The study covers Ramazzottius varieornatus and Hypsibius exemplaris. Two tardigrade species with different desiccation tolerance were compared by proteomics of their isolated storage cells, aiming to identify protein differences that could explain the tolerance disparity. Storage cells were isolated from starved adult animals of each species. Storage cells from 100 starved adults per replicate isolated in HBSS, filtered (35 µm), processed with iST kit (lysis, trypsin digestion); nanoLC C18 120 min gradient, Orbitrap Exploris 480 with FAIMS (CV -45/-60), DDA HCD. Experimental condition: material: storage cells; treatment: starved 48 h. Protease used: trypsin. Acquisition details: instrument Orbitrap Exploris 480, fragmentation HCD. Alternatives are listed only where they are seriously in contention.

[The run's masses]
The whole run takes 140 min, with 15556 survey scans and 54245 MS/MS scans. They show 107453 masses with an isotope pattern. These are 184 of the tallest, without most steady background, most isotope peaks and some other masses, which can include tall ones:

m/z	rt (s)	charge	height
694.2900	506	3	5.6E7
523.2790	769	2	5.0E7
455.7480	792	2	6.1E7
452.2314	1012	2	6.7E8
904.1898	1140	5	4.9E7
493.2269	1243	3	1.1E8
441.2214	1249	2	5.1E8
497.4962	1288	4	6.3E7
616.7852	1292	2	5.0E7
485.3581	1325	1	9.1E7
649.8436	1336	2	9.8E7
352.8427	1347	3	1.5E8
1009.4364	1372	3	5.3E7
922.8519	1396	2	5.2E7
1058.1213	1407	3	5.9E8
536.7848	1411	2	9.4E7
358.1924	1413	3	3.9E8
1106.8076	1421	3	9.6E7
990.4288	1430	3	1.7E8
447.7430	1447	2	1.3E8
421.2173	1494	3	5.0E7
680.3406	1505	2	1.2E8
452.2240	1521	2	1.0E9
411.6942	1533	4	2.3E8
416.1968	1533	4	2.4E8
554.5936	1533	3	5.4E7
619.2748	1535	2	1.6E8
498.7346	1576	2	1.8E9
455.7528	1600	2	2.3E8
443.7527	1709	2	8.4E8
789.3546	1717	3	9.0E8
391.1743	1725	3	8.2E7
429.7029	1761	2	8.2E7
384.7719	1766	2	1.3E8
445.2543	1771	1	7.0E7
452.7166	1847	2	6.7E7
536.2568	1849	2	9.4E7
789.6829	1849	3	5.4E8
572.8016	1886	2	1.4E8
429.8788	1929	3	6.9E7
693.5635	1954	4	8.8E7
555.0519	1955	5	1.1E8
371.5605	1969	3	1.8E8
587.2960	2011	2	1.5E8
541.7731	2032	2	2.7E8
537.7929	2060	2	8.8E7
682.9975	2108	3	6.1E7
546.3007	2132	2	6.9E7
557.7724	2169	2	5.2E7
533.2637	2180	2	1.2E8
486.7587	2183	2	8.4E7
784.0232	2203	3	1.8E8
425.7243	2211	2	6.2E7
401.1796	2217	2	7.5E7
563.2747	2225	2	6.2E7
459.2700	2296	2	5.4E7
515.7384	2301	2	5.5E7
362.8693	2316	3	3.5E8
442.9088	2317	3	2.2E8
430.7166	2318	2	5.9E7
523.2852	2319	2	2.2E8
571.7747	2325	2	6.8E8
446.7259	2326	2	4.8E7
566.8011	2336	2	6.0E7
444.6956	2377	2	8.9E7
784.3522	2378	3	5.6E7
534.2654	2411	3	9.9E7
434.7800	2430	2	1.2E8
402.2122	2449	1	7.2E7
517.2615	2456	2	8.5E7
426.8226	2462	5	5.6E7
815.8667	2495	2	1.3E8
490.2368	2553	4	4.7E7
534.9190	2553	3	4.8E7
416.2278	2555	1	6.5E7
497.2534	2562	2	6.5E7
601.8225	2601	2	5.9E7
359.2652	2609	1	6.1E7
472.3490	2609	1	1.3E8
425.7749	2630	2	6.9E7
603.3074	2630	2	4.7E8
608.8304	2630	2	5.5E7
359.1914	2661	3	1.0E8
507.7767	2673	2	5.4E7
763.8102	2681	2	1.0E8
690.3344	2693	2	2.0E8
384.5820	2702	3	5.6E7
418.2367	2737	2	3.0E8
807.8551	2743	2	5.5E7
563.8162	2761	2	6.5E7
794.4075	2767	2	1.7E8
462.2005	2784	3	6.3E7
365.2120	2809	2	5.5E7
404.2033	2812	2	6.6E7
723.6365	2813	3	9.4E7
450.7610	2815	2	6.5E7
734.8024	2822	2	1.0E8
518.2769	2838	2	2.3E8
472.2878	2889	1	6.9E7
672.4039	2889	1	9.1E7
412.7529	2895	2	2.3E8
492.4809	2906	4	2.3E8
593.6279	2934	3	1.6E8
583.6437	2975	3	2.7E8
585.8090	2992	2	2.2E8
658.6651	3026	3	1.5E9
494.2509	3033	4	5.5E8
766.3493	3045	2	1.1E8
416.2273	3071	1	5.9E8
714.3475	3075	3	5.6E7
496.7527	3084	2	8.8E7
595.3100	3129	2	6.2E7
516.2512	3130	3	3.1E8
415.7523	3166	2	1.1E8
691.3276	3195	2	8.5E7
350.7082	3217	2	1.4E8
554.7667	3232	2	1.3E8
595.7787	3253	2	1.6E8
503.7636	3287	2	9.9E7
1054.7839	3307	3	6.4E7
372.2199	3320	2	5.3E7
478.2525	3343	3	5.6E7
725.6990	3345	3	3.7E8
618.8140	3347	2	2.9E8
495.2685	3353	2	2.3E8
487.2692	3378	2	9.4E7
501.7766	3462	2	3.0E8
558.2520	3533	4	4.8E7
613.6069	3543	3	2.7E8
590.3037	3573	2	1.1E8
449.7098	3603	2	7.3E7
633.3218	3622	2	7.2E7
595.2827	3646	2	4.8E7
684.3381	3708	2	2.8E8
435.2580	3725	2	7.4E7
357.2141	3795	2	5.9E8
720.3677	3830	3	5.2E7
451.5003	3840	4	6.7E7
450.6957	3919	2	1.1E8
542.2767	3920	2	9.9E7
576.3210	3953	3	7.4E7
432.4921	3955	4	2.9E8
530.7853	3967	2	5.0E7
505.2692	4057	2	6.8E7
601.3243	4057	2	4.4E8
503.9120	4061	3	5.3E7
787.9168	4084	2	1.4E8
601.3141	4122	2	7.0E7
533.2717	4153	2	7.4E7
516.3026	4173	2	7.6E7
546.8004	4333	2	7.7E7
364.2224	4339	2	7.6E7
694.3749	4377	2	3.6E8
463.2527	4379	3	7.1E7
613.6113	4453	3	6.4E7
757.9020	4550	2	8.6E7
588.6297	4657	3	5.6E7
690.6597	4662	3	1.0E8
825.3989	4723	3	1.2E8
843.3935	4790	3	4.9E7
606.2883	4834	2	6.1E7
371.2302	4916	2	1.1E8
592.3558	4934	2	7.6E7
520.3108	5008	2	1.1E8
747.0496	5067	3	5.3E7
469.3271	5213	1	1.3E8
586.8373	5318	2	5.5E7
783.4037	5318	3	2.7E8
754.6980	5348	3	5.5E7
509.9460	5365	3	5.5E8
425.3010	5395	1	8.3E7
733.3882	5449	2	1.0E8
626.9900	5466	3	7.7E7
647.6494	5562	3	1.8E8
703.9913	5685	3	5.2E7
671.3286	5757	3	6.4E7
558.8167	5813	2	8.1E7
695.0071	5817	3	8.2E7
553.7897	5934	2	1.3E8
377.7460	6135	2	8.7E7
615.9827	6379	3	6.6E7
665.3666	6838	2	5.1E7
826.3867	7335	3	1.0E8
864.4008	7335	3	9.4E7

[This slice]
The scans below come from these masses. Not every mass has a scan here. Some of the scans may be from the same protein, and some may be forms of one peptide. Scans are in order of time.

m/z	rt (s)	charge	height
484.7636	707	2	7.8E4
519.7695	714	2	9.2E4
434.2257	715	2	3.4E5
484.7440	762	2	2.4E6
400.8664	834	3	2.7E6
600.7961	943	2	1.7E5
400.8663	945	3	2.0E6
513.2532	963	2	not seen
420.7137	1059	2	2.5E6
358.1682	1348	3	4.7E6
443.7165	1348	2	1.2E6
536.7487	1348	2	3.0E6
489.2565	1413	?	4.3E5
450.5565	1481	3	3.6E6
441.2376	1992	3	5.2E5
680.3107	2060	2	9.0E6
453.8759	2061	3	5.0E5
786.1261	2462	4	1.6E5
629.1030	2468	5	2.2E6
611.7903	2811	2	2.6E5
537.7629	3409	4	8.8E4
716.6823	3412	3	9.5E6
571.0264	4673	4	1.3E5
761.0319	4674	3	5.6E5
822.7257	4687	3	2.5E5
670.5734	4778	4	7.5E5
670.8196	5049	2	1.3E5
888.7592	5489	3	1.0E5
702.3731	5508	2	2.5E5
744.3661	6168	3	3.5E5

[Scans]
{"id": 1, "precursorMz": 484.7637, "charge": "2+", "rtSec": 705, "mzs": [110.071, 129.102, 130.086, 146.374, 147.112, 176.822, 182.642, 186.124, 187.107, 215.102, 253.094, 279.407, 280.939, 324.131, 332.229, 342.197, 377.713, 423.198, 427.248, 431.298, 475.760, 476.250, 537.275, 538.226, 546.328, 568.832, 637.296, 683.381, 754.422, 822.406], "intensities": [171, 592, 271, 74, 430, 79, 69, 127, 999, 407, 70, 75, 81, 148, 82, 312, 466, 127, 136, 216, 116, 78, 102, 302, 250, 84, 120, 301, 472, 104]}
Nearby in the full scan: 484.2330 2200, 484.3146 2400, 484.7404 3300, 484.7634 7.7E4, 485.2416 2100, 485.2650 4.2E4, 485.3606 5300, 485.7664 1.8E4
Potential peptides: {"DVAHDVGKK": 0.99}
Source protein: LEA4 (RvY_17897-1, A0A1D1W3U5)
Peak assignments: {"110.071": "Imm-H", "129.102": "y1-H2O", "130.086": "y1-NH3", "147.112": "y1", "186.124": "internal-GK", "187.107": "a2", "215.102": "b2", "253.094": "internal-HD", "324.131": "internal-AHD", "332.229": "y3", "342.197": "y6^2", "377.713": "y7^2", "423.198": "b4", "427.248": "y8^2", "431.298": "y4", "475.760": "precursor-H2O^2", "476.250": "precursor-NH3^2", "538.226": "b5", "546.328": "y5", "637.296": "b6", "683.381": "y6", "754.422": "y7", "822.406": "b8"}

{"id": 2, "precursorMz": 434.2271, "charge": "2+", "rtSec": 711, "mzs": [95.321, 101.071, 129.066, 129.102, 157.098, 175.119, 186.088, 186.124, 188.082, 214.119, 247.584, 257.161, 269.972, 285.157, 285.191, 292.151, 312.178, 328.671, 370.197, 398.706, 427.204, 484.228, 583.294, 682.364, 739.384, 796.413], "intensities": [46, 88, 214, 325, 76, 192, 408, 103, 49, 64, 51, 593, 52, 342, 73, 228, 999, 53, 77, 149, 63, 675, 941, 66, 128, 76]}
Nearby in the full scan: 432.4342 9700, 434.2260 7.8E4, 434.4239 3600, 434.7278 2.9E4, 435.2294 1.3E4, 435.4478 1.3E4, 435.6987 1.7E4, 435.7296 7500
Potential peptides: {"AGGVVGDHR": 0.99}
Source protein: Uncharacterized protein (RvY_08070-1, A0A1D1V9B0)
Peak assignments: {"101.071": "a2", "129.066": "b2", "129.102": "internal-GV-CO", "157.098": "internal-GV", "175.119": "y1", "186.088": "b3", "214.119": "internal-GGV", "257.161": "a4", "285.157": "b4", "292.151": "y5^2", "312.178": "y2", "370.197": "y7^2", "398.706": "y8^2", "427.204": "y3", "484.228": "y4", "583.294": "y5", "682.364": "y6", "739.384": "y7", "796.413": "y8"}

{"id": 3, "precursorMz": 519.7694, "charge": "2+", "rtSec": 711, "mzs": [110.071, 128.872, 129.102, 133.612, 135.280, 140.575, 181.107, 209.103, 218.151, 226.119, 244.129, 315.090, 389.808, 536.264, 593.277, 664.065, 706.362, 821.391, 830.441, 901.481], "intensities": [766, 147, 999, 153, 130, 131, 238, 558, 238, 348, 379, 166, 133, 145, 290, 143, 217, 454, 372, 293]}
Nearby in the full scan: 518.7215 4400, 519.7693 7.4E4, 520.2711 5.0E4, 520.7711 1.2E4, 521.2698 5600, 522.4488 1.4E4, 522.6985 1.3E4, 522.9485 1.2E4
Potential peptides: {"HAAQQGIDKA": 0.99}
Source protein: LEA4 (RvY_17897-1, A0A1D1W3U5)
Peak assignments: {"110.071": "Imm-H", "181.107": "a2", "209.103": "b2", "218.151": "y2", "244.129": "internal-DK", "536.264": "b5", "593.277": "b6", "706.362": "b7", "821.391": "b8", "830.441": "y8", "901.481": "y9"}

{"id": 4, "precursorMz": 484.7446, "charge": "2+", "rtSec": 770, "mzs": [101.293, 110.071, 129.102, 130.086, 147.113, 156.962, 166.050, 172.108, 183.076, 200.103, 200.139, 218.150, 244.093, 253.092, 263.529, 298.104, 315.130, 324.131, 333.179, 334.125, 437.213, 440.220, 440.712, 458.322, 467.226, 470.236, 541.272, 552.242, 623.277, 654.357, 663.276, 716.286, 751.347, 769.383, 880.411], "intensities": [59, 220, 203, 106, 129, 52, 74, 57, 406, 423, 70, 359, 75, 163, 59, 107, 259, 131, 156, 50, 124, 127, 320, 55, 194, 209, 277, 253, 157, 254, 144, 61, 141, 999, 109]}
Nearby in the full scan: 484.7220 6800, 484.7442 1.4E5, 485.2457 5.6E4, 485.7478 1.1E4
Potential peptides: {"AQDLAHDAK": 0.99}
Source protein: LEA4 (RvY_17897-1, A0A1D1W3U5)
Peak assignments: {"110.071": "Imm-H", "129.102": "y1-H2O", "130.086": "y1-NH3", "147.113": "y1", "172.108": "a2", "183.076": "b2-NH3", "200.103": "b2", "200.139": "y2-H2O", "218.150": "y2", "244.093": "internal-QD", "253.092": "internal-HD", "298.104": "b3-NH3", "315.130": "b3", "324.131": "internal-AHD", "333.179": "y3", "437.213": "internal-DLAH", "440.220": "y8-H2O^2", "440.712": "y8-NH3^2", "470.236": "y4", "541.272": "y5", "654.357": "y6", "769.383": "y7", "880.411": "y8-NH3"}

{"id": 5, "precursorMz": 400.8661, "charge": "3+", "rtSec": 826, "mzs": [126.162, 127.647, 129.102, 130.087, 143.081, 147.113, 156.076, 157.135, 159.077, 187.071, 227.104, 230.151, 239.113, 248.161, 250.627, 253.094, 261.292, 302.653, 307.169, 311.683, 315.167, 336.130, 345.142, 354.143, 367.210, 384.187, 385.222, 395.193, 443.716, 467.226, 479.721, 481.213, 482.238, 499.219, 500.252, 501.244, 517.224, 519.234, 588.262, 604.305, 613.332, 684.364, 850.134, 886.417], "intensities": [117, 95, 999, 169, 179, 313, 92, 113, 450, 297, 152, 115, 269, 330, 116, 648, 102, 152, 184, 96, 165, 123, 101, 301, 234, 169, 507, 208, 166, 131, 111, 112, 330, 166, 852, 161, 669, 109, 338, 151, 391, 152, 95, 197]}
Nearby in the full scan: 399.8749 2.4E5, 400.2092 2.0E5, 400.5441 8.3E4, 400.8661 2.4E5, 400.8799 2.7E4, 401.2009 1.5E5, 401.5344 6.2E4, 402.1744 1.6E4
Potential peptides: {"KDASDAIDHTK": 0.99}
Source protein: LEA4 (RvY_17897-1, A0A1D1W3U5)
Peak assignments: {"129.102": "y1-H2O", "130.087": "y1-NH3", "147.113": "y1", "159.077": "internal-AS", "187.071": "internal-DA", "227.104": "b2-NH3", "230.151": "y2-H2O", "239.113": "internal-HT", "248.161": "y2", "250.627": "y4^2", "253.094": "internal-DH", "307.169": "y5^2", "315.167": "b3", "336.130": "internal-DHT-H2O", "345.142": "internal-ASDA", "354.143": "internal-DHT", "367.210": "y3-H2O", "384.187": "b4-H2O", "385.222": "y3", "395.193": "precursor-NH3^3", "443.716": "y8^2", "467.226": "internal-IDHT", "482.238": "y4-H2O", "499.219": "b5-H2O", "500.252": "y4", "517.224": "b5", "519.234": "b10-NH3^2", "588.262": "b6", "613.332": "y5", "684.364": "y6", "886.417": "y8"}

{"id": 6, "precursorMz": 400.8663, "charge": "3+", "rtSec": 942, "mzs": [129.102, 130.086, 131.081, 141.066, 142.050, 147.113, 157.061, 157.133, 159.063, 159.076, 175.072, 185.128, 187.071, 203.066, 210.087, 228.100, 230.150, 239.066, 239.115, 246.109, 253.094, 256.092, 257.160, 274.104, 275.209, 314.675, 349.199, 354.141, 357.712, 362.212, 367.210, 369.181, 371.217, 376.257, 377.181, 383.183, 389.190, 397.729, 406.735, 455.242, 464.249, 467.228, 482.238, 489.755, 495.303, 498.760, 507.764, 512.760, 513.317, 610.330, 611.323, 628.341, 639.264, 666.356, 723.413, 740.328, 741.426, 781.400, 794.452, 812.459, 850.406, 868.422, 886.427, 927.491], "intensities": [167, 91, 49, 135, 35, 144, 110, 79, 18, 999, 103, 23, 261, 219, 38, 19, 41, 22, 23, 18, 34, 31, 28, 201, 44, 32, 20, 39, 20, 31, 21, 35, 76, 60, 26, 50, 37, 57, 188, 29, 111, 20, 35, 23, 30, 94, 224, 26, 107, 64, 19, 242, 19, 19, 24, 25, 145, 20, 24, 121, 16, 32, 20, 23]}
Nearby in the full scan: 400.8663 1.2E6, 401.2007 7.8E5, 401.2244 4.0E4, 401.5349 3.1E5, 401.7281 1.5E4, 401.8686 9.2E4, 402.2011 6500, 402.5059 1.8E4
Potential peptides: {"DASDAIDHTKK": 0.99}
Source protein: LEA4 (RvY_17897-1, A0A1D1W3U5)
Peak assignments: {"129.102": "y1-H2O", "130.086": "y1-NH3", "147.113": "y1", "157.133": "internal-AI-CO", "159.076": "a2", "175.072": "internal-SD-CO", "185.128": "internal-AI", "187.071": "b2", "203.066": "internal-SD", "230.150": "internal-TK", "239.115": "internal-HT", "246.109": "a3", "253.094": "internal-DH", "256.092": "b3-H2O", "257.160": "y4^2", "274.104": "b3", "275.209": "y2", "314.675": "y5^2", "349.199": "internal-HTK-H2O", "354.141": "internal-DHT", "362.212": "y6-H2O^2", "367.210": "internal-HTK", "371.217": "y6^2", "376.257": "y3", "397.729": "y7-H2O^2", "406.735": "y7^2", "455.242": "y8-H2O^2", "464.249": "y8^2", "467.228": "internal-IDHT", "482.238": "internal-DHTK", "495.303": "y4-H2O", "498.760": "y9-H2O^2", "507.764": "y9^2", "513.317": "y4", "610.330": "y5-H2O", "628.341": "y5", "723.413": "y6-H2O", "741.426": "y6", "794.452": "y7-H2O", "812.459": "y7", "927.491": "y8"}

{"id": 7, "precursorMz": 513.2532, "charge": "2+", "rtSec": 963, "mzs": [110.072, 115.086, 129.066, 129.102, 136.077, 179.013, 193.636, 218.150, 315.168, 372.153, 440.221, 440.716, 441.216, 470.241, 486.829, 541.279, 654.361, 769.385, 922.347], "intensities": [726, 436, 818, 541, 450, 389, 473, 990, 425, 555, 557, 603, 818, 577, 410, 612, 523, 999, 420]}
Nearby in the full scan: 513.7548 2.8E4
Compared with scan 4, the neutral mass is about 57.02 Da heavier. The peaks in common include scan 4's y2, y4, y5, y6 and y7. Shifted by that mass: that scan's b3 to 372.153 (b4 here).
Potential peptides: {"GAQDLAHDAK": 0.99}
Source protein: LEA4 (RvY_17897-1, A0A1D1W3U5)
Peak assignments: {"110.072": "Imm-H", "129.066": "b2", "129.102": "y1-H2O", "218.150": "y2", "315.168": "y3-H2O", "372.153": "b4", "440.221": "y8-H2O^2", "440.716": "y8-NH3^2", "470.241": "y4", "541.279": "y5", "654.361": "y6", "769.385": "y7"}

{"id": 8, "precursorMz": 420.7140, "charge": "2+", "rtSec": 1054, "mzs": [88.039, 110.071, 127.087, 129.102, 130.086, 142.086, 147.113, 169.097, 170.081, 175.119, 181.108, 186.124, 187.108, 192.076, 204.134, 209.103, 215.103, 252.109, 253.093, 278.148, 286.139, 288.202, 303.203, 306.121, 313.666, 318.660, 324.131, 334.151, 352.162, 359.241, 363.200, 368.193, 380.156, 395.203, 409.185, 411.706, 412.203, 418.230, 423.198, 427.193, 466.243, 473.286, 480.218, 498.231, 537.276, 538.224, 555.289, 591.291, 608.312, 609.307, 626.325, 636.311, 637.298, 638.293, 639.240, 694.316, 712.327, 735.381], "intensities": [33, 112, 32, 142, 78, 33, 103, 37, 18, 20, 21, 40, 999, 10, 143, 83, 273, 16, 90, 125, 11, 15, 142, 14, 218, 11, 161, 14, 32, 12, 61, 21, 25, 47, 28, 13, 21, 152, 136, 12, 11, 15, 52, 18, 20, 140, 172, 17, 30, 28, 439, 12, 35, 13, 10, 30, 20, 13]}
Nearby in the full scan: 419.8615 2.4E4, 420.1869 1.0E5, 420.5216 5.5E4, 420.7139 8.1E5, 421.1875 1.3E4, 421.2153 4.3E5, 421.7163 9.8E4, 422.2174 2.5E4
Against scan 1, the neutral mass is about 128.10 Da lighter. Recurring here: that scan's b2, b4, b5, b6 and y1. Shifted by that mass: scan 1's b8 to 694.316 (b7 here), y3 to 204.134 (y2 here), y4 to 303.203 (y3 here), y5 to 418.230 (y4 here), y6 to 555.289 (y5 here).
Potential peptides: {"DVAHDVGK": 0.99}
Source protein: LEA4 (RvY_17897-1, A0A1D1W3U5)
Peak assignments: {"88.039": "a1", "110.071": "Imm-H", "129.102": "y1-H2O", "130.086": "y1-NH3", "147.113": "y1", "181.108": "internal-AH-CO", "186.124": "y2-H2O", "187.108": "a2", "204.134": "y2", "209.103": "internal-AH", "215.103": "b2", "253.093": "internal-HD", "278.148": "y5^2", "286.139": "b3", "303.203": "y3", "313.666": "y6^2", "324.131": "internal-AHD", "352.162": "internal-HDV", "363.200": "y7^2", "395.203": "a4", "409.185": "internal-HDVG", "411.706": "precursor-H2O^2", "412.203": "precursor-NH3^2", "418.230": "y4", "423.198": "b4", "537.276": "y5-H2O", "538.224": "b5", "555.289": "y5", "608.312": "y6-H2O", "626.325": "y6", "637.298": "b6", "694.316": "b7"}

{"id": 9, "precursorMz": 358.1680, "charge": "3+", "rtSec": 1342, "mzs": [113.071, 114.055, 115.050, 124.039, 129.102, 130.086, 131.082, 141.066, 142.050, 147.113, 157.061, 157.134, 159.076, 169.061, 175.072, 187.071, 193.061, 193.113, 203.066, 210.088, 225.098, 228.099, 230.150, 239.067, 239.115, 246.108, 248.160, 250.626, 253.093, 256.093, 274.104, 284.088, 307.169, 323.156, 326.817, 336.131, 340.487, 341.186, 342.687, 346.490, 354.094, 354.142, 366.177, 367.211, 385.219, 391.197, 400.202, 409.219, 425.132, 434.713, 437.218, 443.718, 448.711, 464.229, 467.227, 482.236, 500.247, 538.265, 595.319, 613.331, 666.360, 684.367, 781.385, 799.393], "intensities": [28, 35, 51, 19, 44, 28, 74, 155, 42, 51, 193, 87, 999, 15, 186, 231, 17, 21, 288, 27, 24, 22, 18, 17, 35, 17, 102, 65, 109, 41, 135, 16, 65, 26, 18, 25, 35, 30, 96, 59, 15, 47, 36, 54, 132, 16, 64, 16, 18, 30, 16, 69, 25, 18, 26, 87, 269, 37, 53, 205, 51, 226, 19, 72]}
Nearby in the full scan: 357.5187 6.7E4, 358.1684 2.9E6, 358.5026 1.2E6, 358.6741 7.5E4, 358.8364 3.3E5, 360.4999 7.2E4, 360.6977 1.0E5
Against scan 5, this peptide measures about 128.09 Da lighter. The peaks in common include that scan's y2, y3, y4, y4^2, y5, y5^2, y6 and y8^2. Shifted by that mass: scan 5's b3 to 187.071 (b2 here).
Potential peptides: {"DASDAIDHTK": 0.99}
Source protein: LEA4 (RvY_17897-1, A0A1D1W3U5)
Peak assignments: {"129.102": "y1-H2O", "130.086": "y1-NH3", "147.113": "y1", "159.076": "a2", "169.061": "b2-H2O", "175.072": "internal-SD-CO", "187.071": "b2", "193.113": "y3^2", "203.066": "internal-SD", "225.098": "internal-DH-CO", "230.150": "y2-H2O", "239.115": "internal-HT", "246.108": "a3", "248.160": "y2", "250.626": "y4^2", "253.093": "internal-DH", "256.093": "b3-H2O", "274.104": "b3", "307.169": "y5^2", "336.131": "internal-DHT-H2O", "342.687": "y6^2", "354.142": "internal-DHT", "366.177": "internal-IDH", "367.211": "y3-H2O", "385.219": "y3", "391.197": "y7-H2O^2", "400.202": "y7^2", "434.713": "y8-H2O^2", "437.218": "internal-AIDH", "443.718": "y8^2", "467.227": "internal-IDHT", "482.236": "y4-H2O", "500.247": "y4", "595.319": "y5-H2O", "613.331": "y5", "666.360": "y6-H2O", "684.367": "y6", "781.385": "y7-H2O", "799.393": "y7"}

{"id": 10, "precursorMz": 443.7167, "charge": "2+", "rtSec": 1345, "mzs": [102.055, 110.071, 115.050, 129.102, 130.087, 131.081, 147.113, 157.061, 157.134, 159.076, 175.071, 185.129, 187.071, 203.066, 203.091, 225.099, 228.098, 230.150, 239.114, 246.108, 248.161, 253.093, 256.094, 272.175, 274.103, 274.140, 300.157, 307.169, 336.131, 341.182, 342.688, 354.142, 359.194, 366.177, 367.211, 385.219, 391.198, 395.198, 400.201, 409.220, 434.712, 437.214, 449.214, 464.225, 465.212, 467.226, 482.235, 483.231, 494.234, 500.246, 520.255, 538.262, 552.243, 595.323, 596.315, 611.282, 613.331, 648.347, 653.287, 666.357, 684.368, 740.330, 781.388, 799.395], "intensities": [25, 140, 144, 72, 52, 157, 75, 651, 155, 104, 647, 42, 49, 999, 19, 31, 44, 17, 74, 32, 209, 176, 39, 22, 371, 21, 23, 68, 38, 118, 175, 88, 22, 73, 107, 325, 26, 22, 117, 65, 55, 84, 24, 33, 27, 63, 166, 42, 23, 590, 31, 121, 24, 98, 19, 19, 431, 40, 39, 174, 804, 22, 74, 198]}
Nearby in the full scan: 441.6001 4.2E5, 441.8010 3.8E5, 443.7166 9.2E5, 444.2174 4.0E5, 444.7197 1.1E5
Against scan 9, the neutral mass is about 186.06 Da lighter. The two peak together, so the shorter may have broken off the longer in the ion source. Shared peaks include scan 9's y3, y4, y5, y5^2, y6, y6^2, y7 and y7^2.
Potential peptides: {"SDAIDHTK": 0.99}
Source protein: LEA4 (RvY_17897-1, A0A1D1W3U5)
Peak assignments: {"110.071": "Imm-H", "129.102": "y1-H2O", "130.087": "y1-NH3", "147.113": "y1", "157.134": "internal-AI-CO", "159.076": "internal-DA-CO", "175.071": "a2", "185.129": "internal-AI", "187.071": "internal-DA", "203.066": "b2", "225.099": "internal-DH-CO", "230.150": "y2-H2O", "239.114": "internal-HT", "246.108": "a3", "248.161": "y2", "253.093": "internal-DH", "256.094": "b3-H2O", "274.103": "b3", "300.157": "internal-DAI", "307.169": "y5^2", "336.131": "internal-DHT-H2O", "342.688": "y6^2", "354.142": "internal-DHT", "366.177": "internal-IDH", "367.211": "y3-H2O", "385.219": "y3", "391.198": "y7-H2O^2", "400.201": "y7^2", "434.712": "precursor-H2O^2", "437.214": "internal-AIDH", "467.226": "internal-IDHT", "482.235": "y4-H2O", "500.246": "y4", "595.323": "y5-H2O", "613.331": "y5", "666.357": "y6-H2O", "684.368": "y6", "781.388": "y7-H2O", "799.395": "y7"}

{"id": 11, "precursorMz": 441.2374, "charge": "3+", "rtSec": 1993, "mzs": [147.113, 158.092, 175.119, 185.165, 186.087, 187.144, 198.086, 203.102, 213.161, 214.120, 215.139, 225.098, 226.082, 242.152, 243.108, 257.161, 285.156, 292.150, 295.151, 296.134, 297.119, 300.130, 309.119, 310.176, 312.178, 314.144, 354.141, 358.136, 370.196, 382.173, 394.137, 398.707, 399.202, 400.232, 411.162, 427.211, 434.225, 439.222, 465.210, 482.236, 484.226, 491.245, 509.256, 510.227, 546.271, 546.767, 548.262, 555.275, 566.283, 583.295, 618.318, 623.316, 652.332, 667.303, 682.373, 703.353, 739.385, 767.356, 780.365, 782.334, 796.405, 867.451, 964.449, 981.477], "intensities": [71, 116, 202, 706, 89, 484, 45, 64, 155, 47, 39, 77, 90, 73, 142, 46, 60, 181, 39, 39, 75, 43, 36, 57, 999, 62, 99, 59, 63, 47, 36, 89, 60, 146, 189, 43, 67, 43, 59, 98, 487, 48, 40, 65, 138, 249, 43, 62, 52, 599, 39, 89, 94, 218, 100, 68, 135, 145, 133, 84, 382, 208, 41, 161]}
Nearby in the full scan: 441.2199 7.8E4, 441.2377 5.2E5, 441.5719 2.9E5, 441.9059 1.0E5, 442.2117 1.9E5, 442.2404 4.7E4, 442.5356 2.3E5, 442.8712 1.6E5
Relative to scan 2, this peptide measures about 454.25 Da heavier. The peaks in common include scan 2's y2, y4, y5, y5^2, y7, y7^2, y8 and y8^2.
Potential peptides: {"VLQNAGGVVGDHR": 0.99}
Source protein: Uncharacterized protein (RvY_08070-1, A0A1D1V9B0)
Peak assignments: {"158.092": "y1-NH3", "175.119": "y1", "185.165": "a2", "186.087": "internal-NA", "213.161": "b2", "214.120": "internal-GGV", "242.152": "internal-LQ", "243.108": "internal-QN", "285.156": "internal-AGGV", "292.150": "y5^2", "295.151": "y2-NH3", "300.130": "internal-NAGG", "312.178": "y2", "314.144": "internal-QNA", "370.196": "y7^2", "398.707": "y8^2", "434.225": "y9^2", "484.226": "y4", "491.245": "y10^2", "546.271": "y11-H2O^2", "546.767": "y11-NH3^2", "555.275": "y11^2", "583.295": "y5", "623.316": "b7-NH3", "739.385": "y7", "796.405": "y8", "867.451": "y9", "981.477": "y10"}

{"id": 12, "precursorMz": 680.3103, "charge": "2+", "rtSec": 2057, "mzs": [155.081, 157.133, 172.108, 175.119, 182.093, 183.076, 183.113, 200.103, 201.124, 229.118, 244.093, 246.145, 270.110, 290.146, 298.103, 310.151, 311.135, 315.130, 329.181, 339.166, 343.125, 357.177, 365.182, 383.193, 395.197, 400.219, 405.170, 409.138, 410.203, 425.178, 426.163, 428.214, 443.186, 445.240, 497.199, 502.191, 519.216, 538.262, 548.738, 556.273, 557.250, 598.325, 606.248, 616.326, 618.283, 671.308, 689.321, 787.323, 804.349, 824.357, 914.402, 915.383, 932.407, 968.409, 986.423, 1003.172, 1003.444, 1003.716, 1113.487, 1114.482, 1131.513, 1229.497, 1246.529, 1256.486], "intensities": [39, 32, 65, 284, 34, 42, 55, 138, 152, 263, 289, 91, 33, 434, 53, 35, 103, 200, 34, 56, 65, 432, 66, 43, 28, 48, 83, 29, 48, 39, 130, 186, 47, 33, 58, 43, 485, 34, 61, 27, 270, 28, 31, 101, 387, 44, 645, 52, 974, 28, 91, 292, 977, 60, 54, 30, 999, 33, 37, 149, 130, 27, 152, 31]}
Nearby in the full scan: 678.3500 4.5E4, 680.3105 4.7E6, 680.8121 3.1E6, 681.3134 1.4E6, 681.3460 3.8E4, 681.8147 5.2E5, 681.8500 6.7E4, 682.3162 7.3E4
Potential peptides: {"LDQAQDAVNDDR": 0.99}
Source protein: LEA4 (RvY_17897-1, A0A1D1W3U5)
Peak assignments: {"172.108": "internal-QA-CO", "175.119": "y1", "200.103": "internal-QA", "201.124": "a2", "229.118": "b2", "244.093": "internal-DQ", "290.146": "y2", "315.130": "internal-DQA", "329.181": "a3", "339.166": "b3-H2O", "357.177": "b3", "400.219": "a4", "405.170": "y3", "410.203": "b4-H2O", "428.214": "b4", "443.186": "internal-DQAQ", "502.191": "y4-NH3", "519.216": "y4", "538.262": "b5-H2O", "556.273": "b5", "557.250": "y10-H2O^2", "618.283": "y5", "689.321": "y6", "787.323": "y7-NH3", "804.349": "y7", "914.402": "y8-H2O", "915.383": "y8-NH3", "932.407": "y8", "986.423": "y9-NH3", "1003.444": "y9", "1113.487": "y10-H2O", "1114.482": "y10-NH3", "1131.513": "y10", "1229.497": "y11-NH3", "1246.529": "y11"}

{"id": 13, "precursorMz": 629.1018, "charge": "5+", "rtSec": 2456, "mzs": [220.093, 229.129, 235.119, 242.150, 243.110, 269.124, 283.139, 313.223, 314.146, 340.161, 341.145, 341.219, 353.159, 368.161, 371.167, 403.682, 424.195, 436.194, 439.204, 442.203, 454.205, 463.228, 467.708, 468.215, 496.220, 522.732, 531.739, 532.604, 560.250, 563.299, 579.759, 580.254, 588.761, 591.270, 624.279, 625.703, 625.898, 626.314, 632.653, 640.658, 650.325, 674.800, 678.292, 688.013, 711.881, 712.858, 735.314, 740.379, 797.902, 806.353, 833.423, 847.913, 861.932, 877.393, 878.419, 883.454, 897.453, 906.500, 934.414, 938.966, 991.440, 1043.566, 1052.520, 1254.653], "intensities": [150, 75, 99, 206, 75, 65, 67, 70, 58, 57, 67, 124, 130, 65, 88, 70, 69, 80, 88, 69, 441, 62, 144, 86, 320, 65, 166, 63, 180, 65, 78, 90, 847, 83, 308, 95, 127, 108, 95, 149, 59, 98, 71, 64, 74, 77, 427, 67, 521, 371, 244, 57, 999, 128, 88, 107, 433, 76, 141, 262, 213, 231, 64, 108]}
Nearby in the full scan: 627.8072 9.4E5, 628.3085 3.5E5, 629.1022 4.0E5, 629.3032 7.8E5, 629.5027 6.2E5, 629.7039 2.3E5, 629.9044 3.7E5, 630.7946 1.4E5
Potential peptides: {"VAAVVDHTIHPNPAGDAGATAGGAGGAAGSHPHSN": 0.99}
Source protein: LEA4 (RvY_17897-1, A0A1D1W3U5)
Peak assignments: {"220.093": "y2", "235.119": "internal-HP", "242.150": "b3", "243.110": "internal-GGAG", "283.139": "internal-NPA", "313.223": "a4", "340.161": "internal-NPAG", "341.145": "internal-PAGD", "341.219": "b4", "353.159": "internal-AGSH", "368.161": "y7^2", "403.682": "y8^2", "436.194": "y4-H2O", "439.204": "y9^2", "454.205": "y4", "467.708": "y10^2", "496.220": "y11^2", "522.732": "y12-H2O^2", "531.739": "y12^2", "560.250": "y13^2", "579.759": "y14-H2O^2", "580.254": "y14-NH3^2", "588.761": "y14^2", "591.270": "y5", "624.279": "y15^2", "625.703": "precursor-NH3^5", "625.898": "precursor-NH3^5 isotope", "674.800": "y16^2", "678.292": "y6", "711.881": "b14^2", "735.314": "y7", "740.379": "b15^2", "797.902": "b16^2", "806.353": "y8", "833.423": "b17^2", "861.932": "b18^2", "877.393": "y9", "897.453": "b19^2", "906.500": "b9", "934.414": "y10", "938.966": "b20-H2O^2", "991.440": "y11", "1043.566": "b10", "1254.653": "b12"}

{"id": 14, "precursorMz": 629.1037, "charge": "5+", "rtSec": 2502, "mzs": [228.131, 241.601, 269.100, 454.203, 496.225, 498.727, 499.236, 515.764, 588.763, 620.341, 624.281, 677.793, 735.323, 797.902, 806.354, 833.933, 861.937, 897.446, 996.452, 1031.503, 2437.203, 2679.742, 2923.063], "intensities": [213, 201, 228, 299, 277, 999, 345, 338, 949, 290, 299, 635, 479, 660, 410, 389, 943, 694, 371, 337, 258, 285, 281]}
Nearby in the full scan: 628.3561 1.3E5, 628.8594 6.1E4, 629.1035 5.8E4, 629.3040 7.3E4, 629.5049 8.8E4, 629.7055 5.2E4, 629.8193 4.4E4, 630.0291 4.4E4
The same precursor as scan 13. The peaks in common include that scan's b18^2, b19^2, y4, y7, y8, y11^2, y14^2 and y15^2.
Potential peptides: {"VAAVVDHTIHPNPAGDAGATAGGAGGAAGSHPHSN": 0.90}
Source protein: LEA4 (RvY_17897-1, A0A1D1W3U5)
Peak assignments: {"454.203": "y4", "496.225": "y11^2", "588.763": "y14^2", "624.281": "y15^2", "735.323": "y7", "797.902": "b16^2", "806.354": "y8", "861.937": "b18^2", "897.446": "b19^2", "1031.503": "b23-H2O^2"}

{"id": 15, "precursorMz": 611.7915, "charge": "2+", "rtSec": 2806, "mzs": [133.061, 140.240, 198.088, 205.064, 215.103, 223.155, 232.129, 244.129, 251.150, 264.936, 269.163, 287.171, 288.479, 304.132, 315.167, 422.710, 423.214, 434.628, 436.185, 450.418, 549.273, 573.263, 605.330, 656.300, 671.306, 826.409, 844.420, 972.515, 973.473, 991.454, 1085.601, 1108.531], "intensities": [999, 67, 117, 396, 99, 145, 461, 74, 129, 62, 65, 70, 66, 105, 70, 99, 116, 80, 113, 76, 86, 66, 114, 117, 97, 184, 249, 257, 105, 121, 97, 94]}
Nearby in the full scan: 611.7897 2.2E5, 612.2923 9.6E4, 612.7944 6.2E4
Potential peptides: {"VGSAGSNTIGM[Oxidation]VN": 0.99}
Source protein: Uncharacterized protein (RvY_08070-1, A0A1D1V9B0)
Peak assignments: {"133.061": "y1", "205.064": "internal-GM[Oxidation]", "215.103": "y2-NH3", "232.129": "y2", "244.129": "b3", "287.171": "a4", "304.132": "internal-GM[Oxidation]V", "315.167": "b4", "436.185": "y4", "549.273": "y5", "573.263": "b7", "656.300": "b8-H2O", "826.409": "b10-H2O", "844.420": "b10", "991.454": "b11"}

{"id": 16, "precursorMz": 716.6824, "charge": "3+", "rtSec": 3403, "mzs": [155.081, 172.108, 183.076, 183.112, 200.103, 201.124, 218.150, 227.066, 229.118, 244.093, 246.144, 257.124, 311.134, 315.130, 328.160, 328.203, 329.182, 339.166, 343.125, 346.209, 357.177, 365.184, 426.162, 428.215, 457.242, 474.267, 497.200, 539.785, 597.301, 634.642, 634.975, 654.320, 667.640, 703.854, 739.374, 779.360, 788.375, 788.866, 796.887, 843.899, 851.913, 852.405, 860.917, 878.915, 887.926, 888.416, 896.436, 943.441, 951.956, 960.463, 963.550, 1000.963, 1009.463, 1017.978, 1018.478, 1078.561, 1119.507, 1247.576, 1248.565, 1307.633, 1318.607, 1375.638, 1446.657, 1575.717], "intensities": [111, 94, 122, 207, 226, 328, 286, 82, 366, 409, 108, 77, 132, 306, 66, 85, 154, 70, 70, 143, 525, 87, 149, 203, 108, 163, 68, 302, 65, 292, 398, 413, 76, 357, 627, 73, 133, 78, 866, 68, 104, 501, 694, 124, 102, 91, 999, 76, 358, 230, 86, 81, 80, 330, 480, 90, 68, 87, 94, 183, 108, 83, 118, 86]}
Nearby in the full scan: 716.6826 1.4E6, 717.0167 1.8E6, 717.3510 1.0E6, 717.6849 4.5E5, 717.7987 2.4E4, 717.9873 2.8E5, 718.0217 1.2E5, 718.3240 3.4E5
Against scan 12, the neutral mass is about 788.42 Da heavier. The peaks in common include that scan's b2, b3 and b4. Moved by the same mass: that scan's y2 to 1078.561 (y9 here), y4 to 1307.633 (y11 here).
Potential peptides: {"LDQAQDAVNDDRSFVQQAK": 0.99}
Source protein: LEA4 (RvY_17897-1, A0A1D1W3U5)
Peak assignments: {"172.108": "internal-QA-CO", "200.103": "internal-QA", "201.124": "a2", "218.150": "y2", "229.118": "b2", "244.093": "internal-DQ", "257.124": "internal-QQ", "315.130": "internal-DQA", "328.160": "internal-QAQ", "329.182": "a3", "339.166": "b3-H2O", "346.209": "y3", "357.177": "b3", "428.215": "b4", "457.242": "y4-NH3", "474.267": "y4", "539.785": "y9^2", "597.301": "y10^2", "654.320": "y11^2", "703.854": "y12^2", "739.374": "y13^2", "788.375": "y14-NH3^2", "796.887": "y14^2", "851.913": "y15-H2O^2", "852.405": "y15-NH3^2", "860.917": "y15^2", "887.926": "y16-NH3^2", "896.436": "y16^2", "951.956": "y17-NH3^2", "960.463": "y17^2", "1009.463": "y18-NH3^2", "1017.978": "y18^2", "1018.478": "y18^2 isotope", "1078.561": "y9", "1307.633": "y11", "1575.717": "b14"}

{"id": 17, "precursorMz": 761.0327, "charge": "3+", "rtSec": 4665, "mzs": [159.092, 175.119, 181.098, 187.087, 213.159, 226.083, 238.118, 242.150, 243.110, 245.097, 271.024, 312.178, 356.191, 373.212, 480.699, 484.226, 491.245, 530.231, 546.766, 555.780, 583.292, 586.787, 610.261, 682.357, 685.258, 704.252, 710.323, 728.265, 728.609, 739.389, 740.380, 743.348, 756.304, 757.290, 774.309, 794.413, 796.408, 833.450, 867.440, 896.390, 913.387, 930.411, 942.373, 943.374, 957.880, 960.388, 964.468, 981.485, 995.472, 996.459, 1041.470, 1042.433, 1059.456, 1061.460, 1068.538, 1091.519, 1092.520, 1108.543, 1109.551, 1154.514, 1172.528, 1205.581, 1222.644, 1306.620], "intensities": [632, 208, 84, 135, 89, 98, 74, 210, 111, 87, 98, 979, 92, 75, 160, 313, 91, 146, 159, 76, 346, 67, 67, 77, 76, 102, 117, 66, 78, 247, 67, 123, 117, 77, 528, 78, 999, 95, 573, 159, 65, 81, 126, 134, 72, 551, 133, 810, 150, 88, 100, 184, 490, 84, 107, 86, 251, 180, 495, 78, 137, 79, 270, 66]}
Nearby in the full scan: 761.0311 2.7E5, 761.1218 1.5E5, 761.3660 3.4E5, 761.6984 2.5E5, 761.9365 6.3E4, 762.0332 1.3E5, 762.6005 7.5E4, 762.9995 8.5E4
Against scan 11, this peptide measures about 959.39 Da heavier. Recurring here: that scan's y2, y4, y5, y7, y8, y9, y10 and y10^2. Shifted by that mass: that scan's b2 to 1172.528 (b11 here).
Potential peptides: {"M[Oxidation]PGTENGAWVLQNAGGVVGDHR": 0.95}
Source protein: Uncharacterized protein (RvY_08070-1, A0A1D1V9B0)
Peak assignments: {"159.092": "Imm-W", "175.119": "y1", "181.098": "b2-CH4SO", "213.159": "internal-VL", "238.118": "b3-CH4SO", "242.150": "internal-LQ", "243.110": "internal-QN", "245.097": "b2", "312.178": "y2", "356.191": "internal-LQN", "484.226": "y4", "491.245": "y10^2", "546.766": "y11-NH3^2", "583.292": "y5", "682.357": "y6", "685.258": "b7-H2O", "739.389": "y7", "756.304": "b8-H2O", "757.290": "b8-NH3", "774.309": "b8", "796.408": "y8", "867.440": "y9", "896.390": "b9-CH4SO", "942.373": "b9-H2O", "943.374": "b9-NH3", "960.388": "b9", "964.468": "y10-NH3", "981.485": "y10", "1042.433": "b10-NH3", "1059.456": "b10", "1091.519": "y11-H2O", "1092.520": "y11-NH3", "1108.543": "b11-CH4SO", "1109.551": "y11", "1154.514": "b11-H2O", "1172.528": "b11", "1205.581": "y12-NH3", "1222.644": "y12"}

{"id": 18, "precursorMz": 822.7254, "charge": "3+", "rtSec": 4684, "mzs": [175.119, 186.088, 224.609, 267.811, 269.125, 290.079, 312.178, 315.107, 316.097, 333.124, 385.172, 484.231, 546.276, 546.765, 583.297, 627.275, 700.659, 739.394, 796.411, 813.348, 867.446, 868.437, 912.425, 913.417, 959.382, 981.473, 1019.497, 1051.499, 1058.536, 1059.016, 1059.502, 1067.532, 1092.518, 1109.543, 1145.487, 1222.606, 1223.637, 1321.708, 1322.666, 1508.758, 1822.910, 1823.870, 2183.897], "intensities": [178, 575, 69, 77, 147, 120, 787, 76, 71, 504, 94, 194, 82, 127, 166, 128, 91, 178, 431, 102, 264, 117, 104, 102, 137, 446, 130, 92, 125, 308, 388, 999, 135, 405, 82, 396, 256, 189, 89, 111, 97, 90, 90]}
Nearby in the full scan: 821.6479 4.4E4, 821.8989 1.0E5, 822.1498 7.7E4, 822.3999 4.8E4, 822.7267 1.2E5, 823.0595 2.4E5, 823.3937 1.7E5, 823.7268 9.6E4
Against scan 17, this peptide measures about 185.08 Da heavier. Recurring here: scan 17's y2, y4, y5, y7, y8, y9, y10 and y11. Shifted by that mass: scan 17's b8 to 959.382 (b10 here), b9 to 1145.487 (b11 here).
Potential peptides: {"ANM[Oxidation]PGTENGAWVLQNAGGVVGDHR": 0.99}
Source protein: Uncharacterized protein (RvY_08070-1, A0A1D1V9B0)
Peak assignments: {"175.119": "y1", "186.088": "b2", "269.125": "b3-CH4SO", "312.178": "y2", "315.107": "b3-H2O", "316.097": "b3-NH3", "333.124": "b3", "385.172": "internal-PGTE", "484.231": "y4", "546.276": "y11-H2O^2", "546.765": "y11-NH3^2", "583.297": "y5", "739.394": "y7", "796.411": "y8", "867.446": "y9", "959.382": "b10", "981.473": "y10", "1058.536": "y21-H2O^2", "1059.016": "y21-NH3^2", "1067.532": "y21^2", "1092.518": "y11-NH3", "1109.543": "y11", "1145.487": "b11", "1222.606": "y12", "1321.708": "y13"}

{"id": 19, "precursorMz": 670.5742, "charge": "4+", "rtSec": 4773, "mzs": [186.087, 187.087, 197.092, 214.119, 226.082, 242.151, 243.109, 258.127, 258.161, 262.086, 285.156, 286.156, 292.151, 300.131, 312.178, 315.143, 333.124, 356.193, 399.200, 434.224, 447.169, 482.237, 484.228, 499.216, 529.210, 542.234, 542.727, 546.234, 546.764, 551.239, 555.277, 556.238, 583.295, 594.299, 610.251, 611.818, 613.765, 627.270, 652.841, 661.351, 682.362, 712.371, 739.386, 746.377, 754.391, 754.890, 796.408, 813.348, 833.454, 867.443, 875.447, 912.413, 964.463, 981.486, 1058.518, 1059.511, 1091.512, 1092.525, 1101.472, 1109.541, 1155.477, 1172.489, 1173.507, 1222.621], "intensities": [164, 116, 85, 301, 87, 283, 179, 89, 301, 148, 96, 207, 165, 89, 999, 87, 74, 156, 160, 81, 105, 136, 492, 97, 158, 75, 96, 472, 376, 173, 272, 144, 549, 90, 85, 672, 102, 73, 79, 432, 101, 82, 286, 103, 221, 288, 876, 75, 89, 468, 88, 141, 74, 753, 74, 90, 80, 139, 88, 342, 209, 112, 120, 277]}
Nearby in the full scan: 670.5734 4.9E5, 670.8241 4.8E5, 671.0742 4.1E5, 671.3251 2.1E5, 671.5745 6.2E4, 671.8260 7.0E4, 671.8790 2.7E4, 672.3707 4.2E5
Compared with scan 18, this peptide measures about 213.11 Da heavier. The peaks in common include scan 18's y4, y5, y7, y8, y9, y10, y11 and y12. Shifted by that mass: that scan's b2 to 399.200 (b4 here), b3 to 546.234 (b5 here), b10 to 1172.489 (b12 here).
Potential peptides: {"VNANM[Oxidation]PGTENGAWVLQNAGGVVGDHR": 0.99}
Source protein: Uncharacterized protein (RvY_08070-1, A0A1D1V9B0)
Peak assignments: {"186.087": "internal-NA", "197.092": "b2-NH3", "214.119": "b2", "242.151": "internal-LQ", "243.109": "internal-QN", "258.161": "internal-WV-CO", "262.086": "internal-NM[Oxidation]", "285.156": "b3", "286.156": "internal-WV", "292.151": "y5^2", "300.131": "internal-NAN", "312.178": "y2", "315.143": "internal-GAW", "333.124": "internal-ANM[Oxidation]", "356.193": "internal-LQN", "399.200": "b4", "434.224": "y9^2", "447.169": "internal-NANM[Oxidation]", "482.237": "y10-H2O^2", "484.228": "y4", "499.216": "internal-PGTEN", "529.210": "b5-NH3", "546.234": "b5", "546.764": "y11-NH3^2", "555.277": "y11^2", "556.238": "internal-PGTENG", "583.295": "y5", "611.818": "y12^2", "652.841": "y13-NH3^2", "661.351": "y13^2", "682.362": "y6", "739.386": "y7", "754.391": "y14^2", "754.890": "y14^2 isotope", "796.408": "y8", "867.443": "y9", "875.447": "y17^2", "964.463": "y10-NH3", "981.486": "y10", "1058.518": "y21-H2O^2", "1092.525": "y11-NH3", "1101.472": "b11", "1109.541": "y11", "1155.477": "b12-NH3", "1172.489": "b12", "1222.621": "y12"}

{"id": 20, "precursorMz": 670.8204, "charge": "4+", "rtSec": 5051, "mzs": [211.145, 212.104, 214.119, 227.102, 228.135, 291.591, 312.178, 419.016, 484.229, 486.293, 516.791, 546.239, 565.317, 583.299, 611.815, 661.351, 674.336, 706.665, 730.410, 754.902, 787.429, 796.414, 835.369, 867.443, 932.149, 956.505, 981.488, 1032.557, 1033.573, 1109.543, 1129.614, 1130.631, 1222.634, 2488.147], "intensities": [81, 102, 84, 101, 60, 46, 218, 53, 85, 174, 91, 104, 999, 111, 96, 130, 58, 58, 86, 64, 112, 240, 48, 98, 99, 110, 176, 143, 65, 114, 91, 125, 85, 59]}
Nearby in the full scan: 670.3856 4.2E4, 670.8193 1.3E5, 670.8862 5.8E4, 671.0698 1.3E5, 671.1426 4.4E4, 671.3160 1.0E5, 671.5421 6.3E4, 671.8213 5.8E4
Relative to scan 19, the neutral mass is about 0.98 Da heavier. Recurring here: that scan's y5, y8, y9, y10, y11, y12, y12^2 and y13^2.
Potential peptides: {"VNANM[Oxidation]PGTEN[Deamidated]GAWVLQNAGGVVGDHR": 0.80, "other": 0.20}
Source protein: Uncharacterized protein (RvY_08070-1, A0A1D1V9B0), if the peptide is right
Peak assignments: {"214.119": "b2", "312.178": "y2", "484.229": "y4", "546.239": "b5", "583.299": "y5", "611.815": "y12^2", "661.351": "y13^2", "796.414": "y8", "867.443": "y9", "981.488": "y10", "1109.543": "y11", "1222.634": "y12", "2488.147": "b25-H2O"}

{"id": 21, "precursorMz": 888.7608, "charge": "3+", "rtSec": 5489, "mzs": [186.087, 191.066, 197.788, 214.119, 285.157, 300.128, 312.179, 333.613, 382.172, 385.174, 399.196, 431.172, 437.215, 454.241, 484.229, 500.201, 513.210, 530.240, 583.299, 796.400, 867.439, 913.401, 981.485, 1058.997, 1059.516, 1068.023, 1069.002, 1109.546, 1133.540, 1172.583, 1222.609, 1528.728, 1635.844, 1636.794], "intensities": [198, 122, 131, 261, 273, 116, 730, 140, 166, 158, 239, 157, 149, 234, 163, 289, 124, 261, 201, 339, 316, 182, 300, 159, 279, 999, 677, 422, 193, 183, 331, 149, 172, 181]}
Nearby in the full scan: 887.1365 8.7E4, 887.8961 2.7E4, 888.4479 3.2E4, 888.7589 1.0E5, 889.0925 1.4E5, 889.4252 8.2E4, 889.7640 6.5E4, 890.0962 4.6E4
Against scan 19, the neutral mass is about 15.01 Da lighter. Recurring here: scan 19's y2, y4, y5, y8, y9, y10, y11 and y12.
Potential peptides: {"VNANMPGTEN[Deamidated]GAWVLQNAGGVVGDHR": 0.90}
Source protein: Uncharacterized protein (RvY_08070-1, A0A1D1V9B0)
Peak assignments: {"186.087": "internal-NA", "214.119": "b2", "285.157": "b3", "312.179": "y2", "382.172": "b4-NH3", "385.174": "internal-PGTE", "399.196": "b4", "431.172": "internal-NANM", "484.229": "y4", "500.201": "internal-PGTEN[Deamidated]", "513.210": "b5-NH3", "530.240": "b5", "583.299": "y5", "796.400": "y8", "867.439": "y9", "981.485": "y10", "1058.997": "y21-H2O^2", "1059.516": "y21-NH3^2", "1068.023": "y21^2", "1109.546": "y11", "1133.540": "y22^2", "1222.609": "y12", "1635.844": "y16"}

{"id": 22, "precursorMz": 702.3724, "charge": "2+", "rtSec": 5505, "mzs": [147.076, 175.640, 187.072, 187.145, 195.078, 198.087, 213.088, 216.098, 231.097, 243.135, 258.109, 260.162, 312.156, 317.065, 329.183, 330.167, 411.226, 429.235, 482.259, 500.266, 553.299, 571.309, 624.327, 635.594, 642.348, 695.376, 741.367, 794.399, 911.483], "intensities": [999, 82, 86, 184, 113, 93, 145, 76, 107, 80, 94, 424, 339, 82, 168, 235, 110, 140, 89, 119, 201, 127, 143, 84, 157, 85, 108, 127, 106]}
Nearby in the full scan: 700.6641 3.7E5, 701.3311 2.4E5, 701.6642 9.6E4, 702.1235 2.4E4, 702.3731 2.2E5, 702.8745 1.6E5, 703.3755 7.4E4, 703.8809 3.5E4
Potential peptides: {"ETVVAAASTVGSALQ": 0.99}
Source protein: LEA4 (RvY_17897-1, A0A1D1W3U5)
Peak assignments: {"147.076": "y1", "198.087": "internal-GSA-H2O", "213.088": "b2-H2O", "216.098": "internal-GSA", "231.097": "b2", "243.135": "y2-NH3", "260.162": "y2", "312.156": "b3-H2O", "329.183": "internal-GSAL", "330.167": "b3", "411.226": "b4-H2O", "429.235": "b4", "482.259": "b5-H2O", "500.266": "b5", "553.299": "b6-H2O", "571.309": "b6", "624.327": "b7-H2O", "642.348": "b7", "911.483": "b10-H2O"}

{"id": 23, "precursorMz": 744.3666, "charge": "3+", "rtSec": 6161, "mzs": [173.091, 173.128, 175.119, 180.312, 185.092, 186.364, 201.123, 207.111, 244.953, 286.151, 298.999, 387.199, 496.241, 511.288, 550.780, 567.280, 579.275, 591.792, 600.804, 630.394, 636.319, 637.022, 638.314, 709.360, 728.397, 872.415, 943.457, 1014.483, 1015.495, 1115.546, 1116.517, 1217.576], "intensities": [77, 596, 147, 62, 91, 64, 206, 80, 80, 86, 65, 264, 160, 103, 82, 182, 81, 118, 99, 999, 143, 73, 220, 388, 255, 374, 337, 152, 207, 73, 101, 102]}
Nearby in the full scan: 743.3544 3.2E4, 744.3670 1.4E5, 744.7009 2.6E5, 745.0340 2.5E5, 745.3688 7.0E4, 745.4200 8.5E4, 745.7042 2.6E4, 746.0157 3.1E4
Potential peptides: {"TVGSALQSAAETTAAYAAAGYEK": 0.90}
Source protein: LEA4 (RvY_17897-1, A0A1D1W3U5)
Peak assignments: {"173.091": "internal-TA", "173.128": "a2", "201.123": "b2", "496.241": "y4", "511.288": "b6-H2O", "567.280": "y5", "638.314": "y6", "709.360": "y7", "872.415": "y8", "943.457": "y9", "1014.483": "y10", "1015.495": "b11", "1115.546": "y11"}

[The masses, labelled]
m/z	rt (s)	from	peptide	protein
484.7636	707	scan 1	DVAHDVGKK	LEA4 (A0A1D1W3U5)
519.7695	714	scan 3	HAAQQGIDKA	LEA4 (A0A1D1W3U5)
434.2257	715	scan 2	AGGVVGDHR	Uncharacterized protein (A0A1D1V9B0)
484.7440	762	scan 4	AQDLAHDAK	LEA4 (A0A1D1W3U5)
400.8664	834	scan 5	KDASDAIDHTK	LEA4 (A0A1D1W3U5)
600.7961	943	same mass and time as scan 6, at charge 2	DASDAIDHTKK	LEA4 (A0A1D1W3U5)
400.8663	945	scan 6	DASDAIDHTKK	LEA4 (A0A1D1W3U5)
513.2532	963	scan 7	GAQDLAHDAK	LEA4 (A0A1D1W3U5)
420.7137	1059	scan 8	DVAHDVGK	LEA4 (A0A1D1W3U5)
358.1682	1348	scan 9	DASDAIDHTK	LEA4 (A0A1D1W3U5)
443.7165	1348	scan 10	SDAIDHTK	LEA4 (A0A1D1W3U5)
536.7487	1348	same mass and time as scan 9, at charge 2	DASDAIDHTK	LEA4 (A0A1D1W3U5)
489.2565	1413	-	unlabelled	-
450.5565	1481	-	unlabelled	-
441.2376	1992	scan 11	VLQNAGGVVGDHR	Uncharacterized protein (A0A1D1V9B0)
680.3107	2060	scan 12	LDQAQDAVNDDR	LEA4 (A0A1D1W3U5)
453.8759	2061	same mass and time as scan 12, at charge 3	LDQAQDAVNDDR	LEA4 (A0A1D1W3U5)
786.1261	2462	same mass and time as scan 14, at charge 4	VAAVVDHTIHPNPAGDAGATAGGAGGAAGSHPHSN	LEA4 (A0A1D1W3U5)
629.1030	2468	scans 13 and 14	VAAVVDHTIHPNPAGDAGATAGGAGGAAGSHPHSN	LEA4 (A0A1D1W3U5)
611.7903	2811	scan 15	VGSAGSNTIGM[Oxidation]VN	Uncharacterized protein (A0A1D1V9B0)
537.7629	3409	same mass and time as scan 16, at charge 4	LDQAQDAVNDDRSFVQQAK	LEA4 (A0A1D1W3U5)
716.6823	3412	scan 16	LDQAQDAVNDDRSFVQQAK	LEA4 (A0A1D1W3U5)
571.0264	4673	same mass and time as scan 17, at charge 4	M[Oxidation]PGTENGAWVLQNAGGVVGDHR	Uncharacterized protein (A0A1D1V9B0)
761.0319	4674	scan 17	M[Oxidation]PGTENGAWVLQNAGGVVGDHR	Uncharacterized protein (A0A1D1V9B0)
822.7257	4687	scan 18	ANM[Oxidation]PGTENGAWVLQNAGGVVGDHR	Uncharacterized protein (A0A1D1V9B0)
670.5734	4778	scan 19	VNANM[Oxidation]PGTENGAWVLQNAGGVVGDHR	Uncharacterized protein (A0A1D1V9B0)
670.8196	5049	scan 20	VNANM[Oxidation]PGTEN[Deamidated]GAWVLQNAGGVVGDHR (uncertain)	Uncharacterized protein (A0A1D1V9B0), if the peptide is right
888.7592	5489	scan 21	VNANMPGTEN[Deamidated]GAWVLQNAGGVVGDHR	Uncharacterized protein (A0A1D1V9B0)
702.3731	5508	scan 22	ETVVAAASTVGSALQ	LEA4 (A0A1D1W3U5)
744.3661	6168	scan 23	TVGSALQSAAETTAAYAAAGYEK	LEA4 (A0A1D1W3U5)

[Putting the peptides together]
- Scans 1, 3, 4, 5, 6, 7, 8, 9, 10, 12, 13, 14, 16, 22 and 23: 14 peptides of LEA4 (RvY_17897-1, A0A1D1W3U5). These scans cover residues 12-23, 46-55, 78-86, 111-120 and 135-219 of its 219 residues.
- Scans 2, 11, 15, 17, 18, 19 and 21: 6 peptides of Uncharacterized protein (RvY_08070-1, A0A1D1V9B0). These scans cover residues 48-73 and 438-450 of its 642 residues. Scan 20 may belong here too.